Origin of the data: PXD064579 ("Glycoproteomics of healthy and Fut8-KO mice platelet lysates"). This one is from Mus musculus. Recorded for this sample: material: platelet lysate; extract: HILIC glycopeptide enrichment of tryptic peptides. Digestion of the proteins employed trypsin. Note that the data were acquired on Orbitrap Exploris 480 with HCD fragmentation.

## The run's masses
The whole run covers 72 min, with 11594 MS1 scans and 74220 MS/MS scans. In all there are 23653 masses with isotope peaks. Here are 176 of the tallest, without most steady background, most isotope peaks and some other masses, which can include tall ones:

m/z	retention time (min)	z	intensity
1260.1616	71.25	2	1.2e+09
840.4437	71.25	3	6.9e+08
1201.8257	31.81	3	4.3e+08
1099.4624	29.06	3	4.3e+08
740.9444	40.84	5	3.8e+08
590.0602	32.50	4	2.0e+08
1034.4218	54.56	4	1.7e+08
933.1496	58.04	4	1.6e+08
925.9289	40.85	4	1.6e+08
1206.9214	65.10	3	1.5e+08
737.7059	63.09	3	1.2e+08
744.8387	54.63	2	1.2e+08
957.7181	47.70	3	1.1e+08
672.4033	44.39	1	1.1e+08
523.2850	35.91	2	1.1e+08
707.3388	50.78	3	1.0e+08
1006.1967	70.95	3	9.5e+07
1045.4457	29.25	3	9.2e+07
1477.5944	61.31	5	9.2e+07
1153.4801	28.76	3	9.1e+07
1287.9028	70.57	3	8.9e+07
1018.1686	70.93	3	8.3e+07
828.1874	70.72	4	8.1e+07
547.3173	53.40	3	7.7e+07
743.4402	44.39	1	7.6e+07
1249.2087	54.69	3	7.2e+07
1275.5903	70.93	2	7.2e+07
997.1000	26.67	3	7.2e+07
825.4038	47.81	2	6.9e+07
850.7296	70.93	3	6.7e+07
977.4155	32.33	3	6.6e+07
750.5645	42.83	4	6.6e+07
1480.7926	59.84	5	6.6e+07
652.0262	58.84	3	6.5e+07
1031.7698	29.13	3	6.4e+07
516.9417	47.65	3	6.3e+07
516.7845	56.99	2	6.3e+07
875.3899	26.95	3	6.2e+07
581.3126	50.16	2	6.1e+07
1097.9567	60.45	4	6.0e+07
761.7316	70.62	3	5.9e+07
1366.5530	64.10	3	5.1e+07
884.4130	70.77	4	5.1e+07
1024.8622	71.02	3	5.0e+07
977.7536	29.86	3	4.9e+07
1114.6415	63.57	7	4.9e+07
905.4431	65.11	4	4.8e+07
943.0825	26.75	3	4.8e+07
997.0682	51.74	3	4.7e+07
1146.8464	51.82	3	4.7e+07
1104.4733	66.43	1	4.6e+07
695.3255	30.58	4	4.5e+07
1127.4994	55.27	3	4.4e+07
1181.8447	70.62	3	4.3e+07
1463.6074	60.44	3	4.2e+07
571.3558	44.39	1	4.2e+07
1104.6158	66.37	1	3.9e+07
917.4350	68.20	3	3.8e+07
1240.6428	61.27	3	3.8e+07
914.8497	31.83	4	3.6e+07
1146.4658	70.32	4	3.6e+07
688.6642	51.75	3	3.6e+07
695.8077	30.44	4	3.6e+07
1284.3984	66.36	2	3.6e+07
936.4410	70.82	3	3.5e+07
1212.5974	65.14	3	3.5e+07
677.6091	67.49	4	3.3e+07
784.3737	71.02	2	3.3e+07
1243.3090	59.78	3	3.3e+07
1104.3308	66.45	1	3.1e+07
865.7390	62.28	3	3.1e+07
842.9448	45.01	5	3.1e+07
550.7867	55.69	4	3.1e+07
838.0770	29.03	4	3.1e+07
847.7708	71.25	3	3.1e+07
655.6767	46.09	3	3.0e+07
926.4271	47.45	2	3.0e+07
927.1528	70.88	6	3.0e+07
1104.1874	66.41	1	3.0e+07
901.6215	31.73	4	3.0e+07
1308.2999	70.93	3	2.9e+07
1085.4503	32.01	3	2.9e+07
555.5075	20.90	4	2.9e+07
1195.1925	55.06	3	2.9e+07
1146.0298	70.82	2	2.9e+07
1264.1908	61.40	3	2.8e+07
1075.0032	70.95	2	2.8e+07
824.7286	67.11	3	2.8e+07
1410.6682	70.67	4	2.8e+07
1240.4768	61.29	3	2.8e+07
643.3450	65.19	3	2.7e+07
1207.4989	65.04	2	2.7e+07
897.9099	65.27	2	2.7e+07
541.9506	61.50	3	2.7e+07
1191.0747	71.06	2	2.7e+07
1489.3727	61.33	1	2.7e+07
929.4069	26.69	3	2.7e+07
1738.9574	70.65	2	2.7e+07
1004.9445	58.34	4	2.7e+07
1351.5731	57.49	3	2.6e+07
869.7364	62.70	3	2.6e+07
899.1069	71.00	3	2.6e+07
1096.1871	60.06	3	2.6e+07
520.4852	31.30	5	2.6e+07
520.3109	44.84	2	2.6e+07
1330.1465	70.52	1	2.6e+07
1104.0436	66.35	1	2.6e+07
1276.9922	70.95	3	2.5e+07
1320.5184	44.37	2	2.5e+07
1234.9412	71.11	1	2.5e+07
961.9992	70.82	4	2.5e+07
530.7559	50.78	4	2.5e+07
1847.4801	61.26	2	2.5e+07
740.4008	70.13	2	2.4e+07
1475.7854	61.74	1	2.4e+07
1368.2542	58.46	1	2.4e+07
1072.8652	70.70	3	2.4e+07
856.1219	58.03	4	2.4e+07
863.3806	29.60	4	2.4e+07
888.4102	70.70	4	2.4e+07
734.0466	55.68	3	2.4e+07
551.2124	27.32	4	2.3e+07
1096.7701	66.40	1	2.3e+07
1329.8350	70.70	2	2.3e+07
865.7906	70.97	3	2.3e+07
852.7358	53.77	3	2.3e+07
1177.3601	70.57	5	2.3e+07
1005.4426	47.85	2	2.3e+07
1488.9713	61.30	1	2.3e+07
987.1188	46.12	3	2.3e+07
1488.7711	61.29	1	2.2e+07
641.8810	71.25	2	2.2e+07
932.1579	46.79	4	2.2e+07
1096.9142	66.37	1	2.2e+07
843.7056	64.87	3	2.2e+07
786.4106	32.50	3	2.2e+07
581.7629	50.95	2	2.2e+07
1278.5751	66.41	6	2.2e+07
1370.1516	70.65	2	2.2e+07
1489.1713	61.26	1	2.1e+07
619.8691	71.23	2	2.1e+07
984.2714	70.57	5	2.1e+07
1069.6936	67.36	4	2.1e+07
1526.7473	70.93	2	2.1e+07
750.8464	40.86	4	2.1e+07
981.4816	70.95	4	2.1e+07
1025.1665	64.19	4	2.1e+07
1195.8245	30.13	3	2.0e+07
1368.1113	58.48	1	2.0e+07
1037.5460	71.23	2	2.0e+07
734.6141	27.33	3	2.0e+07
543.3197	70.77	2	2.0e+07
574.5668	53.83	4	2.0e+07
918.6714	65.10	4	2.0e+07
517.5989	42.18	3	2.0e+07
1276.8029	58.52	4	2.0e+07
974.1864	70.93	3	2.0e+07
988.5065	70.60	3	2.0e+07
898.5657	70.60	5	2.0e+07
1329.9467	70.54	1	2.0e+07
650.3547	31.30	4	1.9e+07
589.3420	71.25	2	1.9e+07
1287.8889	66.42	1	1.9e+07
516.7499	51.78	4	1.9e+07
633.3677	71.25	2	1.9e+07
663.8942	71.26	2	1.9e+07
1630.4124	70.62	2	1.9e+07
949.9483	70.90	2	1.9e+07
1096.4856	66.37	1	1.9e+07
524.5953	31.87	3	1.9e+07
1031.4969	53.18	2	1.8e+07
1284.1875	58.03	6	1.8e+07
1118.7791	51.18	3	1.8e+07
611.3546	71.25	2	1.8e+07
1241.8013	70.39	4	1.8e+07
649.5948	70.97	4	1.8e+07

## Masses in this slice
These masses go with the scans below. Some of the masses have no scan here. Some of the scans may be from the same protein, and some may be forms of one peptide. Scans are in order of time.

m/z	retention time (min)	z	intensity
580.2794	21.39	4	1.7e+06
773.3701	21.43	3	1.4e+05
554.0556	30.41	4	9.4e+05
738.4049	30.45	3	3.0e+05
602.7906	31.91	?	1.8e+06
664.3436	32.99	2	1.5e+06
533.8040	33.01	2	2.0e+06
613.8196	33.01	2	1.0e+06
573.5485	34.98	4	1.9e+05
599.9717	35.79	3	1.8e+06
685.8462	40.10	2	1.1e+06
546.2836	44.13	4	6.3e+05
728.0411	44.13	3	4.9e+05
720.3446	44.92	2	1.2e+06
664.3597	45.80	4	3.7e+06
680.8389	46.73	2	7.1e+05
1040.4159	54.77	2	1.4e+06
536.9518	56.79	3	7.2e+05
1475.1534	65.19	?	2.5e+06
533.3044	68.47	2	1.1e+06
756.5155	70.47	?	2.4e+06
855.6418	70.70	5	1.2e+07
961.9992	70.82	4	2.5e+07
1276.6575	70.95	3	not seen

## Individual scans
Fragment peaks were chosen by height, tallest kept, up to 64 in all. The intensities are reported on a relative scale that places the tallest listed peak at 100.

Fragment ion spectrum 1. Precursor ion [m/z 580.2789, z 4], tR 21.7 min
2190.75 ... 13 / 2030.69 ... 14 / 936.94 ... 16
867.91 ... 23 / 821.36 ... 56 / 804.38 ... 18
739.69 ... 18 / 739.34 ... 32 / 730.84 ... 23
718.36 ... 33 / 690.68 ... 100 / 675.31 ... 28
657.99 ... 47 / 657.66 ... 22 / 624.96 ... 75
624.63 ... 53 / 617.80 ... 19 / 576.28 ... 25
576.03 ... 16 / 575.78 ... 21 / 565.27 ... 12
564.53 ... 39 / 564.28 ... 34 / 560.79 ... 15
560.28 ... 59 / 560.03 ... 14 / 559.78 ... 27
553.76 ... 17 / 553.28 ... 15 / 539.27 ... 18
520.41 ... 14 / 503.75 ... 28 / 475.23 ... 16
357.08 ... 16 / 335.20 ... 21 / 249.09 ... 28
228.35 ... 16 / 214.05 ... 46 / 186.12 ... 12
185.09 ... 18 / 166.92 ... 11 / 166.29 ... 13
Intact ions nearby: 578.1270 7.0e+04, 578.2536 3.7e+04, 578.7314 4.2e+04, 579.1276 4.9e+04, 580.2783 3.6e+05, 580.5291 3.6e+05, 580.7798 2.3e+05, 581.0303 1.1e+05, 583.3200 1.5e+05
Fragment matches: 185.09 b2-CH4SO; 186.12 internal GK; 249.09 b2; 335.20 y3; 475.23 y9 2+; 503.75 y10 2+; 560.28 y11 2+; 564.28 prec-CH4SO 4+; 564.53 prec-CH4SO 4+ isotope; 575.78 prec-H2O 4+; 576.03 prec-H2O 4+ isotope; 576.28 prec-H2O 4+ 2nd isotope; 617.80 y12 2+; 624.63 y17 3+; 657.66 y18 3+; 657.99 y18 3+ isotope; 675.31 y13 2+; 690.68 y19 3+; 730.84 y14-NH3 2+; 739.34 y14 2+; 739.69 y20 3+; 821.36 y8; 867.91 y16 2+
Hits:
* TM[+15.9949]VVHEKQDDLGKGGNEESTK (99%)

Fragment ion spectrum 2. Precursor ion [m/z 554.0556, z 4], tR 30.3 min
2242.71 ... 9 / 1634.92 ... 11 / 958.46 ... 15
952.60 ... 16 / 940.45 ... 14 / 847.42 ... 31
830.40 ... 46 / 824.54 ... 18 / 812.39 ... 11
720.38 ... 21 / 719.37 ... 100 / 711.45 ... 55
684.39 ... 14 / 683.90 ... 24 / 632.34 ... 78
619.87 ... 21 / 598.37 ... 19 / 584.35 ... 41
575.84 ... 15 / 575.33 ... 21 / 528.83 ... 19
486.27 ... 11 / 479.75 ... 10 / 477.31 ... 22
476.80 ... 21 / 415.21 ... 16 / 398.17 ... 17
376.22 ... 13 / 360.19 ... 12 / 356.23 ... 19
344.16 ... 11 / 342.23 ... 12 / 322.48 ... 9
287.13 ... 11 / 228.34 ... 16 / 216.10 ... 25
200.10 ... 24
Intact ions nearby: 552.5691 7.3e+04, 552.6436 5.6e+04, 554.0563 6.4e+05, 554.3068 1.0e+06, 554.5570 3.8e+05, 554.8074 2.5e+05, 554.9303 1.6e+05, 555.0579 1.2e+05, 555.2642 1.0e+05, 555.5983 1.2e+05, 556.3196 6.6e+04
Fragment matches: 200.10 internal AQ; 216.10 internal QS; 287.13 internal SQA; 344.16 internal QSQ; 356.23 b7 2+; 360.19 y7 2+; 376.22 y3; 415.21 y8-H2O 2+; 476.80 b9 2+; 486.27 y4-H2O; 575.84 b11-NH3 2+; 584.35 b11 2+; 598.37 b6; 619.87 b12 2+; 632.34 y6; 683.90 b13 2+; 711.45 b7; 719.37 y7; 824.54 b8; 830.40 y8-NH3; 847.42 y8; 952.60 b9; 958.46 y9-NH3
Hits:
* KKAAAQLLQSQAQQSGAQQTK (99%)

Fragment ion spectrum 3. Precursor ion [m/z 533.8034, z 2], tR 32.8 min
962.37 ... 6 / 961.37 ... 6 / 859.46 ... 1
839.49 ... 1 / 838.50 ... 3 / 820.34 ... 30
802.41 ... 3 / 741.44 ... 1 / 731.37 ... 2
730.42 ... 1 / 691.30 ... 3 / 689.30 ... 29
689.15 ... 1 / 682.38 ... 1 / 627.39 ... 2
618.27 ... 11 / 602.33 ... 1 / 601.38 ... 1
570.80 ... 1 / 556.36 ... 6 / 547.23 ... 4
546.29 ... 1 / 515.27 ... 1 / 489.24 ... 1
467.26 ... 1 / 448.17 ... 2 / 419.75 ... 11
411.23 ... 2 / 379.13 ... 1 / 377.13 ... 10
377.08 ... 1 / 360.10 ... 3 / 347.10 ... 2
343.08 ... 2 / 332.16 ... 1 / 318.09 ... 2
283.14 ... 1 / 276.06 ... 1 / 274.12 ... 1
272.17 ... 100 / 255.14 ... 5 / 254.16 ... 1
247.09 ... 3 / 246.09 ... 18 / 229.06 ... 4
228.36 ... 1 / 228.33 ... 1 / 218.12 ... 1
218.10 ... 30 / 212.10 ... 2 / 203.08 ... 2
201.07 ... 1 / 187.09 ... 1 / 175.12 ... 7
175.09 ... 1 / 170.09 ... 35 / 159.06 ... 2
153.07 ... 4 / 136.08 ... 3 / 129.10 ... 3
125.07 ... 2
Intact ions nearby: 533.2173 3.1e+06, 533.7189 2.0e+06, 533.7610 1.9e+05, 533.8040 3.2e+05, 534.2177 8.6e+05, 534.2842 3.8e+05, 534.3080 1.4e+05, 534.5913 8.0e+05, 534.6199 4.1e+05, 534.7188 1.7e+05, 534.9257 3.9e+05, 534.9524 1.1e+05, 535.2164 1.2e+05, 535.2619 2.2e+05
Fragment matches: 175.12 y1; 411.23 y8-NH3 2+; 419.75 y8 2+; 556.36 y5; 627.39 y6; 741.44 y7; 838.50 y8
Hits:
* LDPNAPGVKR (80%)

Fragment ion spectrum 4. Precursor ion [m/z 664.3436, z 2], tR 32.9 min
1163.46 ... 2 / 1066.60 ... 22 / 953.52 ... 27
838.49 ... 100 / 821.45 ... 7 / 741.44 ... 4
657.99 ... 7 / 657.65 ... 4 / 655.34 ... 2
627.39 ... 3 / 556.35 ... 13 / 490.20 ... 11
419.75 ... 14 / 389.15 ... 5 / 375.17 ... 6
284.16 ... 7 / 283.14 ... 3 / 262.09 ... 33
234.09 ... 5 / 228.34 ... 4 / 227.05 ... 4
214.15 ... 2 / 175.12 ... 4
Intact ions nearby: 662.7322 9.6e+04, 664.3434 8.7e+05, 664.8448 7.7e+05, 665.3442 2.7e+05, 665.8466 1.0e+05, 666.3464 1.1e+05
Fragment matches: 175.12 y1; 234.09 a2; 262.09 b2; 375.17 b3; 389.15 internal C[+57.0215]LD; 419.75 y8 2+; 490.20 b4; 556.35 y5; 627.39 y6; 655.34 prec-H2O 2+; 741.44 y7; 821.45 y8-NH3; 838.49 y8; 953.52 y9; 1066.60 y10
Hits:
* TC[+57.0215]LDPNAPGVKR (99%)

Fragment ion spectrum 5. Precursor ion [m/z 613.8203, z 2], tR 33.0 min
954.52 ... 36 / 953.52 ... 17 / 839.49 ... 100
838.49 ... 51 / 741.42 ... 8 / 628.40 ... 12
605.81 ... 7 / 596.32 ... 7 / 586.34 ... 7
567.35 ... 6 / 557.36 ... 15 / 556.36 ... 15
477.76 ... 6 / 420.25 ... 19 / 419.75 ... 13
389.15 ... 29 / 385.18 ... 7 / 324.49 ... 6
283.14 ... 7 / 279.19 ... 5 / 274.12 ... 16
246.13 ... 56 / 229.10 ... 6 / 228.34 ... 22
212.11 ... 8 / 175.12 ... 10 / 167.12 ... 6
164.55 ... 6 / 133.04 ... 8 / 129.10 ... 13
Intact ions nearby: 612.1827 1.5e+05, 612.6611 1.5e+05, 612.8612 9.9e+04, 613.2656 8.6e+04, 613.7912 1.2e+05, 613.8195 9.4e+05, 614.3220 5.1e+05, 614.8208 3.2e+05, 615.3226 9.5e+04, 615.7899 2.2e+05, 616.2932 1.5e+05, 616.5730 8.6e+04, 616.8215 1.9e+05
Compared with scan 4, the neutral mass is about 101.05 Da lighter. The two peak together, so the shorter may have broken off the longer in the ion source. The peaks in common include that scan's y1, y5, y8, y8 2+ and y9. Shifted by that mass: that scan's b3 to 274.12 (b2 here), b4 to 389.15 (b3 here).
Fragment matches: 133.04 a1; 175.12 y1; 212.11 internal PN; 246.13 a2; 274.12 b2; 283.14 internal PNA; 389.15 b3; 419.75 y8 2+; 556.36 y5; 838.49 y8; 953.52 y9
Hits:
* C[+57.0215]LDPNAPGVKR (75%)

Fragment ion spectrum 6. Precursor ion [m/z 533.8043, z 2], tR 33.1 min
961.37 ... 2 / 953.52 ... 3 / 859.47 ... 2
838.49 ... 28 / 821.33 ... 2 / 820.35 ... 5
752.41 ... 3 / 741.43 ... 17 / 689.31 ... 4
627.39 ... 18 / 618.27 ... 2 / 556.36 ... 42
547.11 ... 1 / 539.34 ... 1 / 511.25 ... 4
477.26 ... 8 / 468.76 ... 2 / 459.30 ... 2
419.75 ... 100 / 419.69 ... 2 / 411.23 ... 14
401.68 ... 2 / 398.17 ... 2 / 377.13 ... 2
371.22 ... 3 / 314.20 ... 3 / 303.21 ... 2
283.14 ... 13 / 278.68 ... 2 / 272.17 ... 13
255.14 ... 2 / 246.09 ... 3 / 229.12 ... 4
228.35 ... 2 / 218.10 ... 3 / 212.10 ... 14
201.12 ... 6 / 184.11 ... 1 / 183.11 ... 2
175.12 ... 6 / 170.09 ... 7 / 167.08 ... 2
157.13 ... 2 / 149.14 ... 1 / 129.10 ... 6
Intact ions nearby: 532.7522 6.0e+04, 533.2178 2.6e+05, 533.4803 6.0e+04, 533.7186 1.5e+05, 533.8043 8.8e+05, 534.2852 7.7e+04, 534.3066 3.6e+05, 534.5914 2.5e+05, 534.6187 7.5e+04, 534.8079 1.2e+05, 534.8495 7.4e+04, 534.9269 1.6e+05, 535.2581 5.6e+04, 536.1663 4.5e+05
Compared with scan 4, this peptide measures about 261.08 Da lighter. The two peak together, so the shorter may have broken off the longer in the ion source. Recurring here: scan 4's y1, y5, y6, y7, y8, y8 2+ and y9. Moved by the same mass: that scan's b4 to 229.12 (b2 here).
Fragment matches: 175.12 y1; 184.11 internal PN-CO; 201.12 a2; 212.10 internal PN; 229.12 b2; 278.68 y5 2+; 283.14 internal PNA; 303.21 y2; 314.20 y6 2+; 371.22 y7 2+; 398.17 internal DPNA; 411.23 y8-NH3 2+; 419.75 y8 2+; 459.30 y4; 477.26 y9 2+; 511.25 b5; 556.36 y5; 627.39 y6; 741.43 y7; 838.49 y8; 953.52 y9
Hits:
* LDPNAPGVKR (99%)

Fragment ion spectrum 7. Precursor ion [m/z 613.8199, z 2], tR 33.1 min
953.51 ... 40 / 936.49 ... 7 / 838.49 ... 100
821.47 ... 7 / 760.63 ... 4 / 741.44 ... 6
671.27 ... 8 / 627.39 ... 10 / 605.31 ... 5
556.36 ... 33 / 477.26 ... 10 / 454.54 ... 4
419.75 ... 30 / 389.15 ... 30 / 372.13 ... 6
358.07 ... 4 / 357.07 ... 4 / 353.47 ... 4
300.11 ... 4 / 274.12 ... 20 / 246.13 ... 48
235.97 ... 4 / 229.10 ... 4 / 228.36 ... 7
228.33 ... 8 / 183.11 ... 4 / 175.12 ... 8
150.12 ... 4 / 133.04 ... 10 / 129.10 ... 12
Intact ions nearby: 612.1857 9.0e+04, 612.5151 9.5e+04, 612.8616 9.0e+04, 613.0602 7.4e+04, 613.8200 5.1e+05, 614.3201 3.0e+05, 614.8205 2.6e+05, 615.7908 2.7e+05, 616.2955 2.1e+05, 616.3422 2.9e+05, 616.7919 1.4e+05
Against scan 4, this peptide measures about 101.05 Da lighter. The two peak together, so the shorter may have broken off the longer in the ion source. Shared peaks include scan 4's y1, y5, y6, y7, y8, y8 2+ and y9. Moved by the same mass: that scan's b3 to 274.12 (b2 here), b4 to 389.15 (b3 here).
Fragment matches: 133.04 a1; 175.12 y1; 246.13 a2; 274.12 b2; 389.15 b3; 419.75 y8 2+; 477.26 y9 2+; 556.36 y5; 605.31 prec-NH3 2+; 627.39 y6; 671.27 b6; 741.44 y7; 821.47 y8-NH3; 838.49 y8; 936.49 y9-NH3; 953.51 y9
Hits:
* C[+57.0215]LDPNAPGVKR (99%)

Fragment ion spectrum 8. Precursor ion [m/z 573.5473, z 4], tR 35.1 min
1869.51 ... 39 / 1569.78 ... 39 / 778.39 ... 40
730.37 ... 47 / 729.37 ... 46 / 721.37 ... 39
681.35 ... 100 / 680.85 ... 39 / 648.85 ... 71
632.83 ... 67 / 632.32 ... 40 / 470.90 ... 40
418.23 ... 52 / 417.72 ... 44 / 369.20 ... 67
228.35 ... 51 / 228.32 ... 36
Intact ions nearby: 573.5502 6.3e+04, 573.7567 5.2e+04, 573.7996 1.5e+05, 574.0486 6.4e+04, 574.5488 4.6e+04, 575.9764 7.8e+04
Fragment matches: 369.20 b7 2+; 417.72 b8 2+; 632.32 y11 2+; 648.85 y12-CH4SO 2+; 680.85 y12 2+; 681.35 b14-NH3 2+; 729.37 y13 2+
Hits:
* ALDDKPPPPPPPVGNRPSM[+15.9949]HR (60%)

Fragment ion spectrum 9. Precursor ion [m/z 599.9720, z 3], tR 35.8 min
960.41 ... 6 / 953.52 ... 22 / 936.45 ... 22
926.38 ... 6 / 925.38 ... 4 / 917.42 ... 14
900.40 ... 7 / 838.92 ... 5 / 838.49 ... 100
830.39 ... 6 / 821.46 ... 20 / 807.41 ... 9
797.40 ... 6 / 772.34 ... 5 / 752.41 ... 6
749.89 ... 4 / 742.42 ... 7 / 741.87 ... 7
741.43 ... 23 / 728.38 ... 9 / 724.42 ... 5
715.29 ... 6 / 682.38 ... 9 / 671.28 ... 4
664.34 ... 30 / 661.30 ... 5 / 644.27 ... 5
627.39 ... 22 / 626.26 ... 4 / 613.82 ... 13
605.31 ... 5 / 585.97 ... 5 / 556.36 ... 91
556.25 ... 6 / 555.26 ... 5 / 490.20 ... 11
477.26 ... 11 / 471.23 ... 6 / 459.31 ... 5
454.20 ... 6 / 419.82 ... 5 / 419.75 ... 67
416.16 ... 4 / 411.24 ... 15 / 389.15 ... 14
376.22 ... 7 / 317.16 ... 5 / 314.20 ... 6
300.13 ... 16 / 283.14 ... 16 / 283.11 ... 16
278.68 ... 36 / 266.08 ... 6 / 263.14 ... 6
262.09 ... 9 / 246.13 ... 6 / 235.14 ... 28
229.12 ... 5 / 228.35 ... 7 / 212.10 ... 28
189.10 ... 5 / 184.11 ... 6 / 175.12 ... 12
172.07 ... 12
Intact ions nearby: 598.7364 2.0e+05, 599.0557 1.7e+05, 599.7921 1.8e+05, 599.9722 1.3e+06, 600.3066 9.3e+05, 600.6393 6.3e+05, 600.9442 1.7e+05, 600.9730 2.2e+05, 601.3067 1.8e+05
Compared with scan 4, this peptide measures about 470.22 Da heavier. The peaks in common include that scan's y1, y5, y6, y7, y8, y8 2+ and y9. Shifted by that mass: that scan's b4 to 960.41 (b8 here).
Fragment matches: 172.07 b2; 175.12 y1; 184.11 internal PN-CO; 212.10 internal PN; 229.12 internal LD; 262.09 internal TC[+57.0215]; 278.68 y5 2+; 283.14 internal PNA; 300.13 b3; 314.20 y6 2+; 389.15 internal C[+57.0215]LD; 411.24 y8-NH3 2+; 419.75 y8 2+; 454.20 b4-NH3; 459.31 y4; 471.23 b4; 477.26 y9 2+; 490.20 internal TC[+57.0215]LD; 555.26 b5-NH3; 556.36 y5; 605.31 y11-NH3 2+; 613.82 y11 2+; 627.39 y6; 661.30 b12-H2O 2+; 664.34 y12 2+; 715.29 b6-NH3; 724.42 y7-NH3; 741.43 y7; 749.89 y13 2+; 821.46 y8-NH3; 838.49 y8; 953.52 y9; 960.41 b8
Hits:
* NGQK[+43.0058]TC[+57.0215]LDPNAPGVKR (90%)

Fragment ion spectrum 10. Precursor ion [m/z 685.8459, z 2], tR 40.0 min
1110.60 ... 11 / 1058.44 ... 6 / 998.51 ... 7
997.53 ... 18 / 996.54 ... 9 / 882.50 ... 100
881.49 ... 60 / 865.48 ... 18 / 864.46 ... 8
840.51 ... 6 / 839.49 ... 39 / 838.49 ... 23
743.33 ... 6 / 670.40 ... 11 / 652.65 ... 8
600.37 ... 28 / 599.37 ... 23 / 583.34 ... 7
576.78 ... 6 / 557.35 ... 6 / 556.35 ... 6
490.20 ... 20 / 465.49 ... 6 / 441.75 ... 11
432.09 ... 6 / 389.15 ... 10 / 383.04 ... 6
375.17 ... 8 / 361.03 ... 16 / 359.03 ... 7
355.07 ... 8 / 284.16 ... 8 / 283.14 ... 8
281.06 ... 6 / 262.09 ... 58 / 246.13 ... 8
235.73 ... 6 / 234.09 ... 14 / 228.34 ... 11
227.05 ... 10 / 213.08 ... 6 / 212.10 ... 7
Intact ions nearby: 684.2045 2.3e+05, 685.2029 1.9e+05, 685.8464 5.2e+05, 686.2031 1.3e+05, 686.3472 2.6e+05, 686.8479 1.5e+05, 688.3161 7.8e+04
Fragment matches: 234.09 a2; 262.09 b2; 283.14 internal PNA; 375.17 b3; 389.15 internal C[+57.0215]LD; 490.20 b4; 599.37 y5; 670.40 y6; 864.46 y8-NH3; 881.49 y8; 996.54 y9
Hits:
* TC[+57.0215]LDPNAPGVK[+43.0058]R (35%)

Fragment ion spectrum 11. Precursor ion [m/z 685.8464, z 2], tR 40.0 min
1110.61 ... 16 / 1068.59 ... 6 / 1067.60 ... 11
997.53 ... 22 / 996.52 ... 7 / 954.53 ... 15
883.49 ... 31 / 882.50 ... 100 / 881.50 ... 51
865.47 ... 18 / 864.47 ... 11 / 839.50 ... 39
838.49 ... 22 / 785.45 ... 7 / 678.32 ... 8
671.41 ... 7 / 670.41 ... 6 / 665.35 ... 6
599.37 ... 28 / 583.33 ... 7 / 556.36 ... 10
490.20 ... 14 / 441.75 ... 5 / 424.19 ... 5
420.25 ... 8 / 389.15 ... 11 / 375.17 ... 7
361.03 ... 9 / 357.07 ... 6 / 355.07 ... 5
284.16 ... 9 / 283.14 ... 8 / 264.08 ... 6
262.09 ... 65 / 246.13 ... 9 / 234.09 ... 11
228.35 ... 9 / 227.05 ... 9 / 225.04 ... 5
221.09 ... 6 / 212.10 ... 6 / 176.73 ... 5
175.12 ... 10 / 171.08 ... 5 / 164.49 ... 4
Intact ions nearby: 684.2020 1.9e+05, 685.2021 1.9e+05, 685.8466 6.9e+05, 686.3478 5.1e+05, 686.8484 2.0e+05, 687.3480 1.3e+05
Compared with scan 4, the neutral mass is about 43.01 Da heavier. Recurring here: that scan's b2, b3, b4 and y1. Moved by the same mass: scan 4's y5 to 599.37, y6 to 670.41, y8 to 881.50, y9 to 996.52.
Fragment matches: 175.12 y1; 234.09 a2; 262.09 b2; 283.14 internal PNA; 375.17 b3; 389.15 internal C[+57.0215]LD; 490.20 b4; 599.37 y5; 670.41 y6; 864.47 y8-NH3; 881.50 y8; 996.52 y9
Hits:
* TC[+57.0215]LDPNAPGVK[+43.0058]R (85%)

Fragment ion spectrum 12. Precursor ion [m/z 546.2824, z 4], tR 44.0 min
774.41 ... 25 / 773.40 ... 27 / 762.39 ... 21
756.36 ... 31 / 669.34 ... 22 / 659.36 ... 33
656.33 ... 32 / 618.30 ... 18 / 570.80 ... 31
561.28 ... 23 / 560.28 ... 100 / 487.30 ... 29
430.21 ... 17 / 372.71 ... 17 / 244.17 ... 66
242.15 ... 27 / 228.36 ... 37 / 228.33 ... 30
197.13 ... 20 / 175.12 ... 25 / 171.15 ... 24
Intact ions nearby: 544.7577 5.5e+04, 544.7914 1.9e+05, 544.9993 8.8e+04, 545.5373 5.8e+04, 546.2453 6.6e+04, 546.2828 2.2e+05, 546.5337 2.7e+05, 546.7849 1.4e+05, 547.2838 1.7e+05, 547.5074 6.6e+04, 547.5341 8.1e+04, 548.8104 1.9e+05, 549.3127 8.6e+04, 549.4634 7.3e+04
Fragment matches: 242.15 b3; 244.17 y2; 560.28 y5; 659.36 y6; 756.36 y7-NH3; 762.39 b15 2+; 773.40 y7
Hits:
* AAVVESHKLGGTC[+57.0215]VNVGC[+57.0215]VPK (90%)

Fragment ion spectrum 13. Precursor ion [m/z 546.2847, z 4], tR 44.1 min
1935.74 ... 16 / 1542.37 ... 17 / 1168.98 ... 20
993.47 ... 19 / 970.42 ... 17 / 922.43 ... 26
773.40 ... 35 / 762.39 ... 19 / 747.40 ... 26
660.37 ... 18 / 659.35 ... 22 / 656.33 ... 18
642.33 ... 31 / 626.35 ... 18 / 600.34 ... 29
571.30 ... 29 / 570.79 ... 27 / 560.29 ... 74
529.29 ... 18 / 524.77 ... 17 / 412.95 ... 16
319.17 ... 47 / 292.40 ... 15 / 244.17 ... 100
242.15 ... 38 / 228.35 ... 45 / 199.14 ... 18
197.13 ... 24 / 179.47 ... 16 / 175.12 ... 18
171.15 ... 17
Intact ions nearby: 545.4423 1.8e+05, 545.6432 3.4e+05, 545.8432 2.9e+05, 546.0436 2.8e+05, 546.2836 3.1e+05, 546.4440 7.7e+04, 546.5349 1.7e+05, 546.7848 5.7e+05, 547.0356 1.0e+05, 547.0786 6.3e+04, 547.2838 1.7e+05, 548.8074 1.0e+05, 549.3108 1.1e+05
The same precursor as scan 12 and at about the same time. The peaks in common include scan 12's b3, b15 2+, y2, y5, y6 and y7.
Fragment matches: 242.15 b3; 244.17 y2; 560.29 y5; 642.33 y6-NH3; 659.35 y6; 762.39 b15 2+; 773.40 y7
Hits:
* AAVVESHKLGGTC[+57.0215]VNVGC[+57.0215]VPK (90%)

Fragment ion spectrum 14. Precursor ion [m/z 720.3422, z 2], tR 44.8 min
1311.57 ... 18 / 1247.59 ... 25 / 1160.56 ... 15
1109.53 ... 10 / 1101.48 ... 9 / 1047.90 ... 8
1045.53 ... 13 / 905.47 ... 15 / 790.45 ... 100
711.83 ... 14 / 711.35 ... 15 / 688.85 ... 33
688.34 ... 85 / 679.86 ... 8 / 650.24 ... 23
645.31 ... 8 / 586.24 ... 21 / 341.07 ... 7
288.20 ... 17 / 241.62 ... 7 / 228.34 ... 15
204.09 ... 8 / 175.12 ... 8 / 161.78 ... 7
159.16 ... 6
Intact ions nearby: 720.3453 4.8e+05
Fragment matches: 175.12 y1; 288.20 y2; 586.24 b6-CH4SO; 650.24 b6; 688.34 prec-CH4SO 2+; 711.35 prec-H2O 2+; 711.83 prec-NH3 2+; 790.45 y6; 905.47 y7; 1045.53 y9-CH4SO; 1109.53 y9; 1160.56 y10-CH4SO; 1247.59 y11-CH4SO
Hits:
* KSDGM[+15.9949]DPYIELR (99%)

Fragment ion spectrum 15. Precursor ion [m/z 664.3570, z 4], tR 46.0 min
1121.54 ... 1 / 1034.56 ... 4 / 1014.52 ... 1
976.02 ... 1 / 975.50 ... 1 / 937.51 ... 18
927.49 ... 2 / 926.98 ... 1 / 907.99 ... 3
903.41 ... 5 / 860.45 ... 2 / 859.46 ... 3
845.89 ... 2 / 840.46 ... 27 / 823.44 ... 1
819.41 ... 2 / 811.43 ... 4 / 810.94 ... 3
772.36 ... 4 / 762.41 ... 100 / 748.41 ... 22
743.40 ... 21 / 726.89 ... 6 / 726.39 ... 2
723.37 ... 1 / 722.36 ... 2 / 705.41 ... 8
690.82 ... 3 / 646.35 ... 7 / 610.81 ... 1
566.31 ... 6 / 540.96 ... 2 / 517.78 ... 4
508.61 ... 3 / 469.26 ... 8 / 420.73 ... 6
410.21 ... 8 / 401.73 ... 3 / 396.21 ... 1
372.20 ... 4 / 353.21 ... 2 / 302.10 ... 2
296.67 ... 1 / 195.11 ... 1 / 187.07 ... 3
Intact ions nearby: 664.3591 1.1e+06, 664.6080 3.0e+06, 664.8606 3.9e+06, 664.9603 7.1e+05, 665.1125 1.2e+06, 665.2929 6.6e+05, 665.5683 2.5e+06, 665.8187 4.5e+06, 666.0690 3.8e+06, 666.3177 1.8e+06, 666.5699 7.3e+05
Fragment matches: 195.11 internal PP; 296.67 b6 2+; 353.21 b7 2+; 372.20 y7 2+; 401.73 b8 2+; 420.73 y8 2+; 469.26 y9 2+; 508.61 b16 3+; 517.78 y10 2+; 540.96 b17 3+; 566.31 y11 2+; 646.35 y6; 705.41 b7; 726.39 y7-NH3; 726.89 b15 2+; 743.40 y7; 762.41 b16 2+; 810.94 b17 2+; 811.43 b17 2+ isotope; 823.44 y8-NH3; 840.46 y8; 859.46 b18 2+; 907.99 b19 2+; 926.98 y19 2+; 927.49 y19 2+ isotope; 937.51 y9; 1034.56 y10
Hits:
* SGPRPPLPPDRPGAGAPPPPPPSTSVR (90%)

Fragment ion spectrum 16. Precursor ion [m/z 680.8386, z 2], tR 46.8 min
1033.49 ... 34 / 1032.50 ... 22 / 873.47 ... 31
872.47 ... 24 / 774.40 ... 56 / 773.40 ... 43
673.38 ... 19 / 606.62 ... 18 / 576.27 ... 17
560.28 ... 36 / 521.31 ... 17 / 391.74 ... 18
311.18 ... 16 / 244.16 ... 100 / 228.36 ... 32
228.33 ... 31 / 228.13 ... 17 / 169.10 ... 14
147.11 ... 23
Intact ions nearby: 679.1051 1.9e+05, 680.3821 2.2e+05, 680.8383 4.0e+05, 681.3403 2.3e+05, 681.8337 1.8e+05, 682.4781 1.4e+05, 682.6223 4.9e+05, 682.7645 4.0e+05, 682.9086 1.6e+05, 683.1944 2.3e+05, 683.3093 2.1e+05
Compared with scan 12, this peptide measures about 821.44 Da lighter. The peaks in common include that scan's y2, y5 and y7.
Fragment matches: 147.11 y1; 228.13 b3; 244.16 y2; 311.18 b4-H2O; 560.28 y5; 773.40 y7; 872.47 y8; 1032.50 y9
Hits:
* LGGTC[+57.0215]VNVGC[+57.0215]VPK (99%)

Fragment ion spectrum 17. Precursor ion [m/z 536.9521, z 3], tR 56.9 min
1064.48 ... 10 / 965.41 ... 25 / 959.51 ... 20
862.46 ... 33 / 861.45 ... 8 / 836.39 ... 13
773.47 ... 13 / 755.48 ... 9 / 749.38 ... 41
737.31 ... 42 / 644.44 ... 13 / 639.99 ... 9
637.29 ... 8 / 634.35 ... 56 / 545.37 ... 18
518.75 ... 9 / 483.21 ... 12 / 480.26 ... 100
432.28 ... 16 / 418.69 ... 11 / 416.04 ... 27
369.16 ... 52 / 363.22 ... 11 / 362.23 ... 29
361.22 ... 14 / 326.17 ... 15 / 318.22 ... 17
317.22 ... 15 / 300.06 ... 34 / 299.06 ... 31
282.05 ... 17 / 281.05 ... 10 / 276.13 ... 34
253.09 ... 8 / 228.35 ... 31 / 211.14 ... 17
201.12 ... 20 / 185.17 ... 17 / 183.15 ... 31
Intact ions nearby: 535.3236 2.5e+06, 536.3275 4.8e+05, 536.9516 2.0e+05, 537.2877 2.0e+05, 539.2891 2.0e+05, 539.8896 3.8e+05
Fragment matches: 369.16 b7 2+; 418.69 b8 2+; 432.28 y4; 483.21 b9 2+; 545.37 y5; 644.44 y6; 737.31 b7; 755.48 y7-H2O; 773.47 y7; 836.39 b8; 965.41 b9; 1064.48 b10
Hits:
* PGVHC[+57.0215]ADVEVIATLK (90%)

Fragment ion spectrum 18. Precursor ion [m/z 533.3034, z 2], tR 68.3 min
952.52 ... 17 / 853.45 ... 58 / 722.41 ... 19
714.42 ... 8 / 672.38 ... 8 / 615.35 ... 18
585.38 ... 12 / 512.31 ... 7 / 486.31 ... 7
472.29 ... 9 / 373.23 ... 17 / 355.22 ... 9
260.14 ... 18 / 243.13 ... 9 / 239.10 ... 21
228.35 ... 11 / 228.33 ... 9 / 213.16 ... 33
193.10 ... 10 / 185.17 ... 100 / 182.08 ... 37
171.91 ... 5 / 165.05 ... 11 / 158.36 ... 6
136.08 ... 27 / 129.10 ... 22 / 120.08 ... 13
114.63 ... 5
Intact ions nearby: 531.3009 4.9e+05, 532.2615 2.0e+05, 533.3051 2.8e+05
Fragment matches: 136.08 Imm-Y; 182.08 y1; 185.17 a2; 213.16 b2; 239.10 y2; 243.13 internal LE; 260.14 internal MK; 373.23 internal MKI; 472.29 b4; 486.31 internal MKIL; 585.38 b5; 722.41 y6; 853.45 y7; 952.52 y8
Hits:
* IVMKILEGY (99%)

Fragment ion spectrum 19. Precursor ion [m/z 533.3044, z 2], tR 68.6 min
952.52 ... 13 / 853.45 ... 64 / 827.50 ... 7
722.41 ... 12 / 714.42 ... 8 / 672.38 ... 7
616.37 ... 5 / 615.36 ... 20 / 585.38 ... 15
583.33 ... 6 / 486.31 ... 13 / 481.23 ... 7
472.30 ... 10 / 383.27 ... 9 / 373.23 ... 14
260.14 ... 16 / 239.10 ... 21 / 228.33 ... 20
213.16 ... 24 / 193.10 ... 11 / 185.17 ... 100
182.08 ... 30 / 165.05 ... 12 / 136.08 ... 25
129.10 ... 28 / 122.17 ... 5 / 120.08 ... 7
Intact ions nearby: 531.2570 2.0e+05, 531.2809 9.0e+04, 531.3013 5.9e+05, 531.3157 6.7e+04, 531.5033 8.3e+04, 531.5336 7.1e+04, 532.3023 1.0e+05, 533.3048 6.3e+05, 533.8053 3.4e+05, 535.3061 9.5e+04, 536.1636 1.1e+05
Same precursor as scan 18 and at about the same time. Shared peaks include scan 18's b2, b4, b5, y1, y2, y6, y7 and y8.
Fragment matches: 136.08 Imm-Y; 182.08 y1; 185.17 a2; 213.16 b2; 239.10 y2; 260.14 internal MK; 373.23 internal MKI; 472.30 b4; 481.23 y4; 486.31 internal MKIL; 585.38 b5; 722.41 y6; 827.50 b7; 853.45 y7; 952.52 y8
Hits:
* IVMKILEGY (99%)

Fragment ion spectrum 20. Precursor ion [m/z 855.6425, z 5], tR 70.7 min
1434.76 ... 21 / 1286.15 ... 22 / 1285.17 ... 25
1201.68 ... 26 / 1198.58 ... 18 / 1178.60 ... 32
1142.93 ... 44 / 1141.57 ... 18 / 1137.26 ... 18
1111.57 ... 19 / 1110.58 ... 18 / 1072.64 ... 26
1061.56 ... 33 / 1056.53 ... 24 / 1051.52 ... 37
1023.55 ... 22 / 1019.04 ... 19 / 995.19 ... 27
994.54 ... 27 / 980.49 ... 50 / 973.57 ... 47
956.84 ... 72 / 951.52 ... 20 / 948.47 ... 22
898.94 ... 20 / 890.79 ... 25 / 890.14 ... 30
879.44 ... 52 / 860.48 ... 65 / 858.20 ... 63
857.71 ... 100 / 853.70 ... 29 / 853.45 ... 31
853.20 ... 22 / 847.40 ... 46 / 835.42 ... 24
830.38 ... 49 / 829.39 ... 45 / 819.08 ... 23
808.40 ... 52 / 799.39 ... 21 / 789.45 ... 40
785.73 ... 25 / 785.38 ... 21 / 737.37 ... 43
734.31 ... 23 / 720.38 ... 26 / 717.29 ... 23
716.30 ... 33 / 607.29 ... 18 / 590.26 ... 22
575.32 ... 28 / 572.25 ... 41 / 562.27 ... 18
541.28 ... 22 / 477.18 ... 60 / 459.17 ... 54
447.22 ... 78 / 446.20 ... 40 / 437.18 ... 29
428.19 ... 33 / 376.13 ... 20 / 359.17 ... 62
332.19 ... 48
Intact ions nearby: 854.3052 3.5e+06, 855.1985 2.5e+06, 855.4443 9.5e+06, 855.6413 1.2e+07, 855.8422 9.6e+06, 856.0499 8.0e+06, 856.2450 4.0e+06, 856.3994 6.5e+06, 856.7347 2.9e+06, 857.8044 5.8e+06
Fragment matches: 332.19 y3; 359.17 internal PFN; 376.13 b3; 446.20 internal PFNS; 447.22 y4; 459.17 b4-H2O; 477.18 b4; 562.27 a5; 572.25 b5-H2O; 575.32 y5; 590.26 b5; 716.30 b7-H2O; 717.29 b7-NH3; 734.31 b7; 789.45 y7; 819.08 y22 3+; 829.39 b8-H2O; 830.38 b8-NH3; 847.40 b8; 860.48 y8; 890.14 y24 3+; 956.84 y26 3+; 973.57 y9; 994.54 y27 3+; 1019.04 y19 2+; 1023.55 y28 3+; 1061.56 y29 3+; 1072.64 y10; 1110.58 y30 3+; 1142.93 y31 3+; 1178.60 y21 2+; 1201.68 y11; 1285.17 y23 2+; 1434.76 y26 2+
Hits:
* C[+57.0215]TNTISGIPFNSISLVNVYRPGVHC[+57.0215]ADVEVIATLKN[+0.9840]GQK with an M+1 precursor (90%)

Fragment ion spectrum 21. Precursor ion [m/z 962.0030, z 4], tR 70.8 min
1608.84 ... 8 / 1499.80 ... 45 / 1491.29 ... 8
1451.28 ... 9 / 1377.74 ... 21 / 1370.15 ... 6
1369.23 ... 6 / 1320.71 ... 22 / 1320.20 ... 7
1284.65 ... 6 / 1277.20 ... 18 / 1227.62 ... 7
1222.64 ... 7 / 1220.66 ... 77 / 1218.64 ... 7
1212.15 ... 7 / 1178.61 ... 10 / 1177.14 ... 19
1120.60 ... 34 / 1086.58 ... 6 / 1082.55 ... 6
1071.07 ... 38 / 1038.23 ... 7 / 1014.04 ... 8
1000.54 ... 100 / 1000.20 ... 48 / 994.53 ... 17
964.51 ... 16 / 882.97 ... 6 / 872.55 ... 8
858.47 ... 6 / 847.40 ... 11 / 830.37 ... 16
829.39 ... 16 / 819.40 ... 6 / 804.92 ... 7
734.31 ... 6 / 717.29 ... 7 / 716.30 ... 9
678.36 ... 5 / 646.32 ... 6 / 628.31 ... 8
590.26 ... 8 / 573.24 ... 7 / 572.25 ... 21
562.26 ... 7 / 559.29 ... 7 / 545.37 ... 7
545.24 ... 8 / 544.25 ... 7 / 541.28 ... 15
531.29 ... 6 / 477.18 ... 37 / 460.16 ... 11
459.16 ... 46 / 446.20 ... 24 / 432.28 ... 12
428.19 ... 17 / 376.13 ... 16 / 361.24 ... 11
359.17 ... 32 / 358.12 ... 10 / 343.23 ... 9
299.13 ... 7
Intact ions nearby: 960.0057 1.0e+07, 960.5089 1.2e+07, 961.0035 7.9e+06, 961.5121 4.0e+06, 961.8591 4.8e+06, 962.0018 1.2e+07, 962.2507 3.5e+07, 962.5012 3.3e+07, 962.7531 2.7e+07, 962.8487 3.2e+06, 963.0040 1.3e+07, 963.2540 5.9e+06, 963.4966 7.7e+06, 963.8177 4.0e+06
Fragment matches: 343.23 y3-H2O; 358.12 b3-H2O; 359.17 internal PFN; 361.24 y3; 376.13 b3; 432.28 y4; 446.20 internal PFNS; 459.16 b4-H2O; 477.18 b4; 545.37 y5; 559.29 internal PFNSI; 562.26 a5; 572.25 b5-H2O; 590.26 b5; 646.32 internal PFNSIS; 678.36 y12 2+; 716.30 b7-H2O; 717.29 b7-NH3; 734.31 b7; 804.92 y15 2+; 819.40 a8; 829.39 b8-H2O; 830.37 b8-NH3; 847.40 b8; 872.55 y8; 882.97 y16 2+; 964.51 y17 2+; 1000.20 y27 3+; 1000.54 y27 3+ isotope; 1014.04 y18 2+; 1071.07 y19 2+; 1120.60 y20 2+; 1177.14 y21 2+; 1212.15 y22-NH3 2+; 1218.64 y11; 1220.66 y22 2+; 1277.20 y23 2+; 1320.71 y24 2+; 1369.23 y25-NH3 2+; 1377.74 y25 2+; 1451.28 y26 2+; 1491.29 y27-NH3 2+; 1499.80 y27 2+; 1608.84 y15
Hits:
* C[+57.0215]TNTISGIPFNSISLVNVYRPGVHC[+57.0215]ADVEVIATLK (99%)

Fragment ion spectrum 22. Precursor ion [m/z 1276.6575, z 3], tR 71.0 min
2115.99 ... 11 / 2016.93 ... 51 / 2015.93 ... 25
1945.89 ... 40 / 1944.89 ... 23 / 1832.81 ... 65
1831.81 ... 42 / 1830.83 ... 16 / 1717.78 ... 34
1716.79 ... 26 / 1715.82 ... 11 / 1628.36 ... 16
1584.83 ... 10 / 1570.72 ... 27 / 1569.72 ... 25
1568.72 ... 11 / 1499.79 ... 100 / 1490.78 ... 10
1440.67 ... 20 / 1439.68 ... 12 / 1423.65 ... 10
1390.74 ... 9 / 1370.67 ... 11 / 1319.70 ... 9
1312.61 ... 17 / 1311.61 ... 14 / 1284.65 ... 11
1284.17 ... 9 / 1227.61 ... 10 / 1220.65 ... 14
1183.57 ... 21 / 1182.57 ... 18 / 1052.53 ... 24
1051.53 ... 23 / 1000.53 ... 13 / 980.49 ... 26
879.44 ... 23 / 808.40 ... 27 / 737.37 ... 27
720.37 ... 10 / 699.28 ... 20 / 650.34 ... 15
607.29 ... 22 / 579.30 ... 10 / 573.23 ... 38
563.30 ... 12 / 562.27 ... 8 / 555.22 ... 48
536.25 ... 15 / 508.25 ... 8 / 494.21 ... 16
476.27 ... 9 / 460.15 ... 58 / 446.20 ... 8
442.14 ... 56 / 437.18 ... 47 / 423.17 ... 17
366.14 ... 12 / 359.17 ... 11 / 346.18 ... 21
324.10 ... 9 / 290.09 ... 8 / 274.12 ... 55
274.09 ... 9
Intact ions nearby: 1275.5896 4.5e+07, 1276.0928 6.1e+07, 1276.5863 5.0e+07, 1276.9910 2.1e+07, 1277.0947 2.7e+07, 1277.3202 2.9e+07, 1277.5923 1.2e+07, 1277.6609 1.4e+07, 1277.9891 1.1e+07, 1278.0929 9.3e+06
Fragment matches: 359.17 internal PFN; 442.14 b4-H2O; 446.20 internal PFNS; 460.15 b4; 555.22 b5-H2O; 573.23 b5; 699.28 b7-H2O; 1220.65 y22 2+; 1490.78 y27-H2O 2+; 1499.79 y27 2+; 1584.83 y29 2+; 1628.36 y30 2+
Hits:
* C[+57.0215]TN[-17.0265]TISGIPFNSISLVNVYRPGVHC[+57.0215]ADVEVIATLK (40%)

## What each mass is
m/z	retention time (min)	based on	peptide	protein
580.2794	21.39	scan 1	TM[+15.9949]VVHEKQDDLGKGGNEESTK	Sod1
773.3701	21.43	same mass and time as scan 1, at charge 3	TM[+15.9949]VVHEKQDDLGKGGNEESTK	Sod1
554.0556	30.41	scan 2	KKAAAQLLQSQAQQSGAQQTK	Septin11
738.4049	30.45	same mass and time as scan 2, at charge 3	KKAAAQLLQSQAQQSGAQQTK	Septin11
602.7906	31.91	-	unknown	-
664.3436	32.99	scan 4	TC[+57.0215]LDPNAPGVKR	Ppbp
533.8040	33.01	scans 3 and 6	LDPNAPGVKR	Ppbp
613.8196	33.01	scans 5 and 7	C[+57.0215]LDPNAPGVKR	Ppbp
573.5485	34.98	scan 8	ALDDKPPPPPPPVGNRPSM[+15.9949]HR (uncertain)	Wipf1, if the peptide is right
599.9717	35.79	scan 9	NGQK[+43.0058]TC[+57.0215]LDPNAPGVKR	Ppbp
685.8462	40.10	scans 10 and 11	TC[+57.0215]LDPNAPGVK[+43.0058]R	Ppbp
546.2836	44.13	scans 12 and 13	AAVVESHKLGGTC[+57.0215]VNVGC[+57.0215]VPK	Gsr
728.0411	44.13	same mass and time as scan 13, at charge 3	AAVVESHKLGGTC[+57.0215]VNVGC[+57.0215]VPK	Gsr
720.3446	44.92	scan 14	KSDGM[+15.9949]DPYIELR	Ppbp
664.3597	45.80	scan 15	SGPRPPLPPDRPGAGAPPPPPPSTSVR	Wipf1
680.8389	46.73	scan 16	LGGTC[+57.0215]VNVGC[+57.0215]VPK	Gsr
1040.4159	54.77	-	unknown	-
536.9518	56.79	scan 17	PGVHC[+57.0215]ADVEVIATLK	Ppbp
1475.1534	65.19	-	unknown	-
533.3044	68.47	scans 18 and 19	IVMKILEGY	Ppbp
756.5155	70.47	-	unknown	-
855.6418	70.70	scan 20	C[+57.0215]TNTISGIPFNSISLVNVYRPGVHC[+57.0215]ADVEVIATLKN[+0.9840]GQK with an M+1 precursor	Ppbp
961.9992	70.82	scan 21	C[+57.0215]TNTISGIPFNSISLVNVYRPGVHC[+57.0215]ADVEVIATLK	Ppbp
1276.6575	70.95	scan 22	C[+57.0215]TN[-17.0265]TISGIPFNSISLVNVYRPGVHC[+57.0215]ADVEVIATLK (only a guess)	Ppbp, if the peptide is right

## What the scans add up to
- Scans 4, 6, 7, 9, 11, 14, 17, 18, 19, 20 and 21: 9 peptides of Chemokine subfamily B Cys-X-Cys (Ppbp, Q9EQI5). These scans cover residues 40-51 and 54-113 of its 113 residues. Scans 3, 5, 10 and 22 may belong here too.
- Scans 12, 13 and 16: 2 peptides of Glutathione reductase, mitochondrial (Gsr, P47791). These scans cover residues 68-88 of its 500 residues.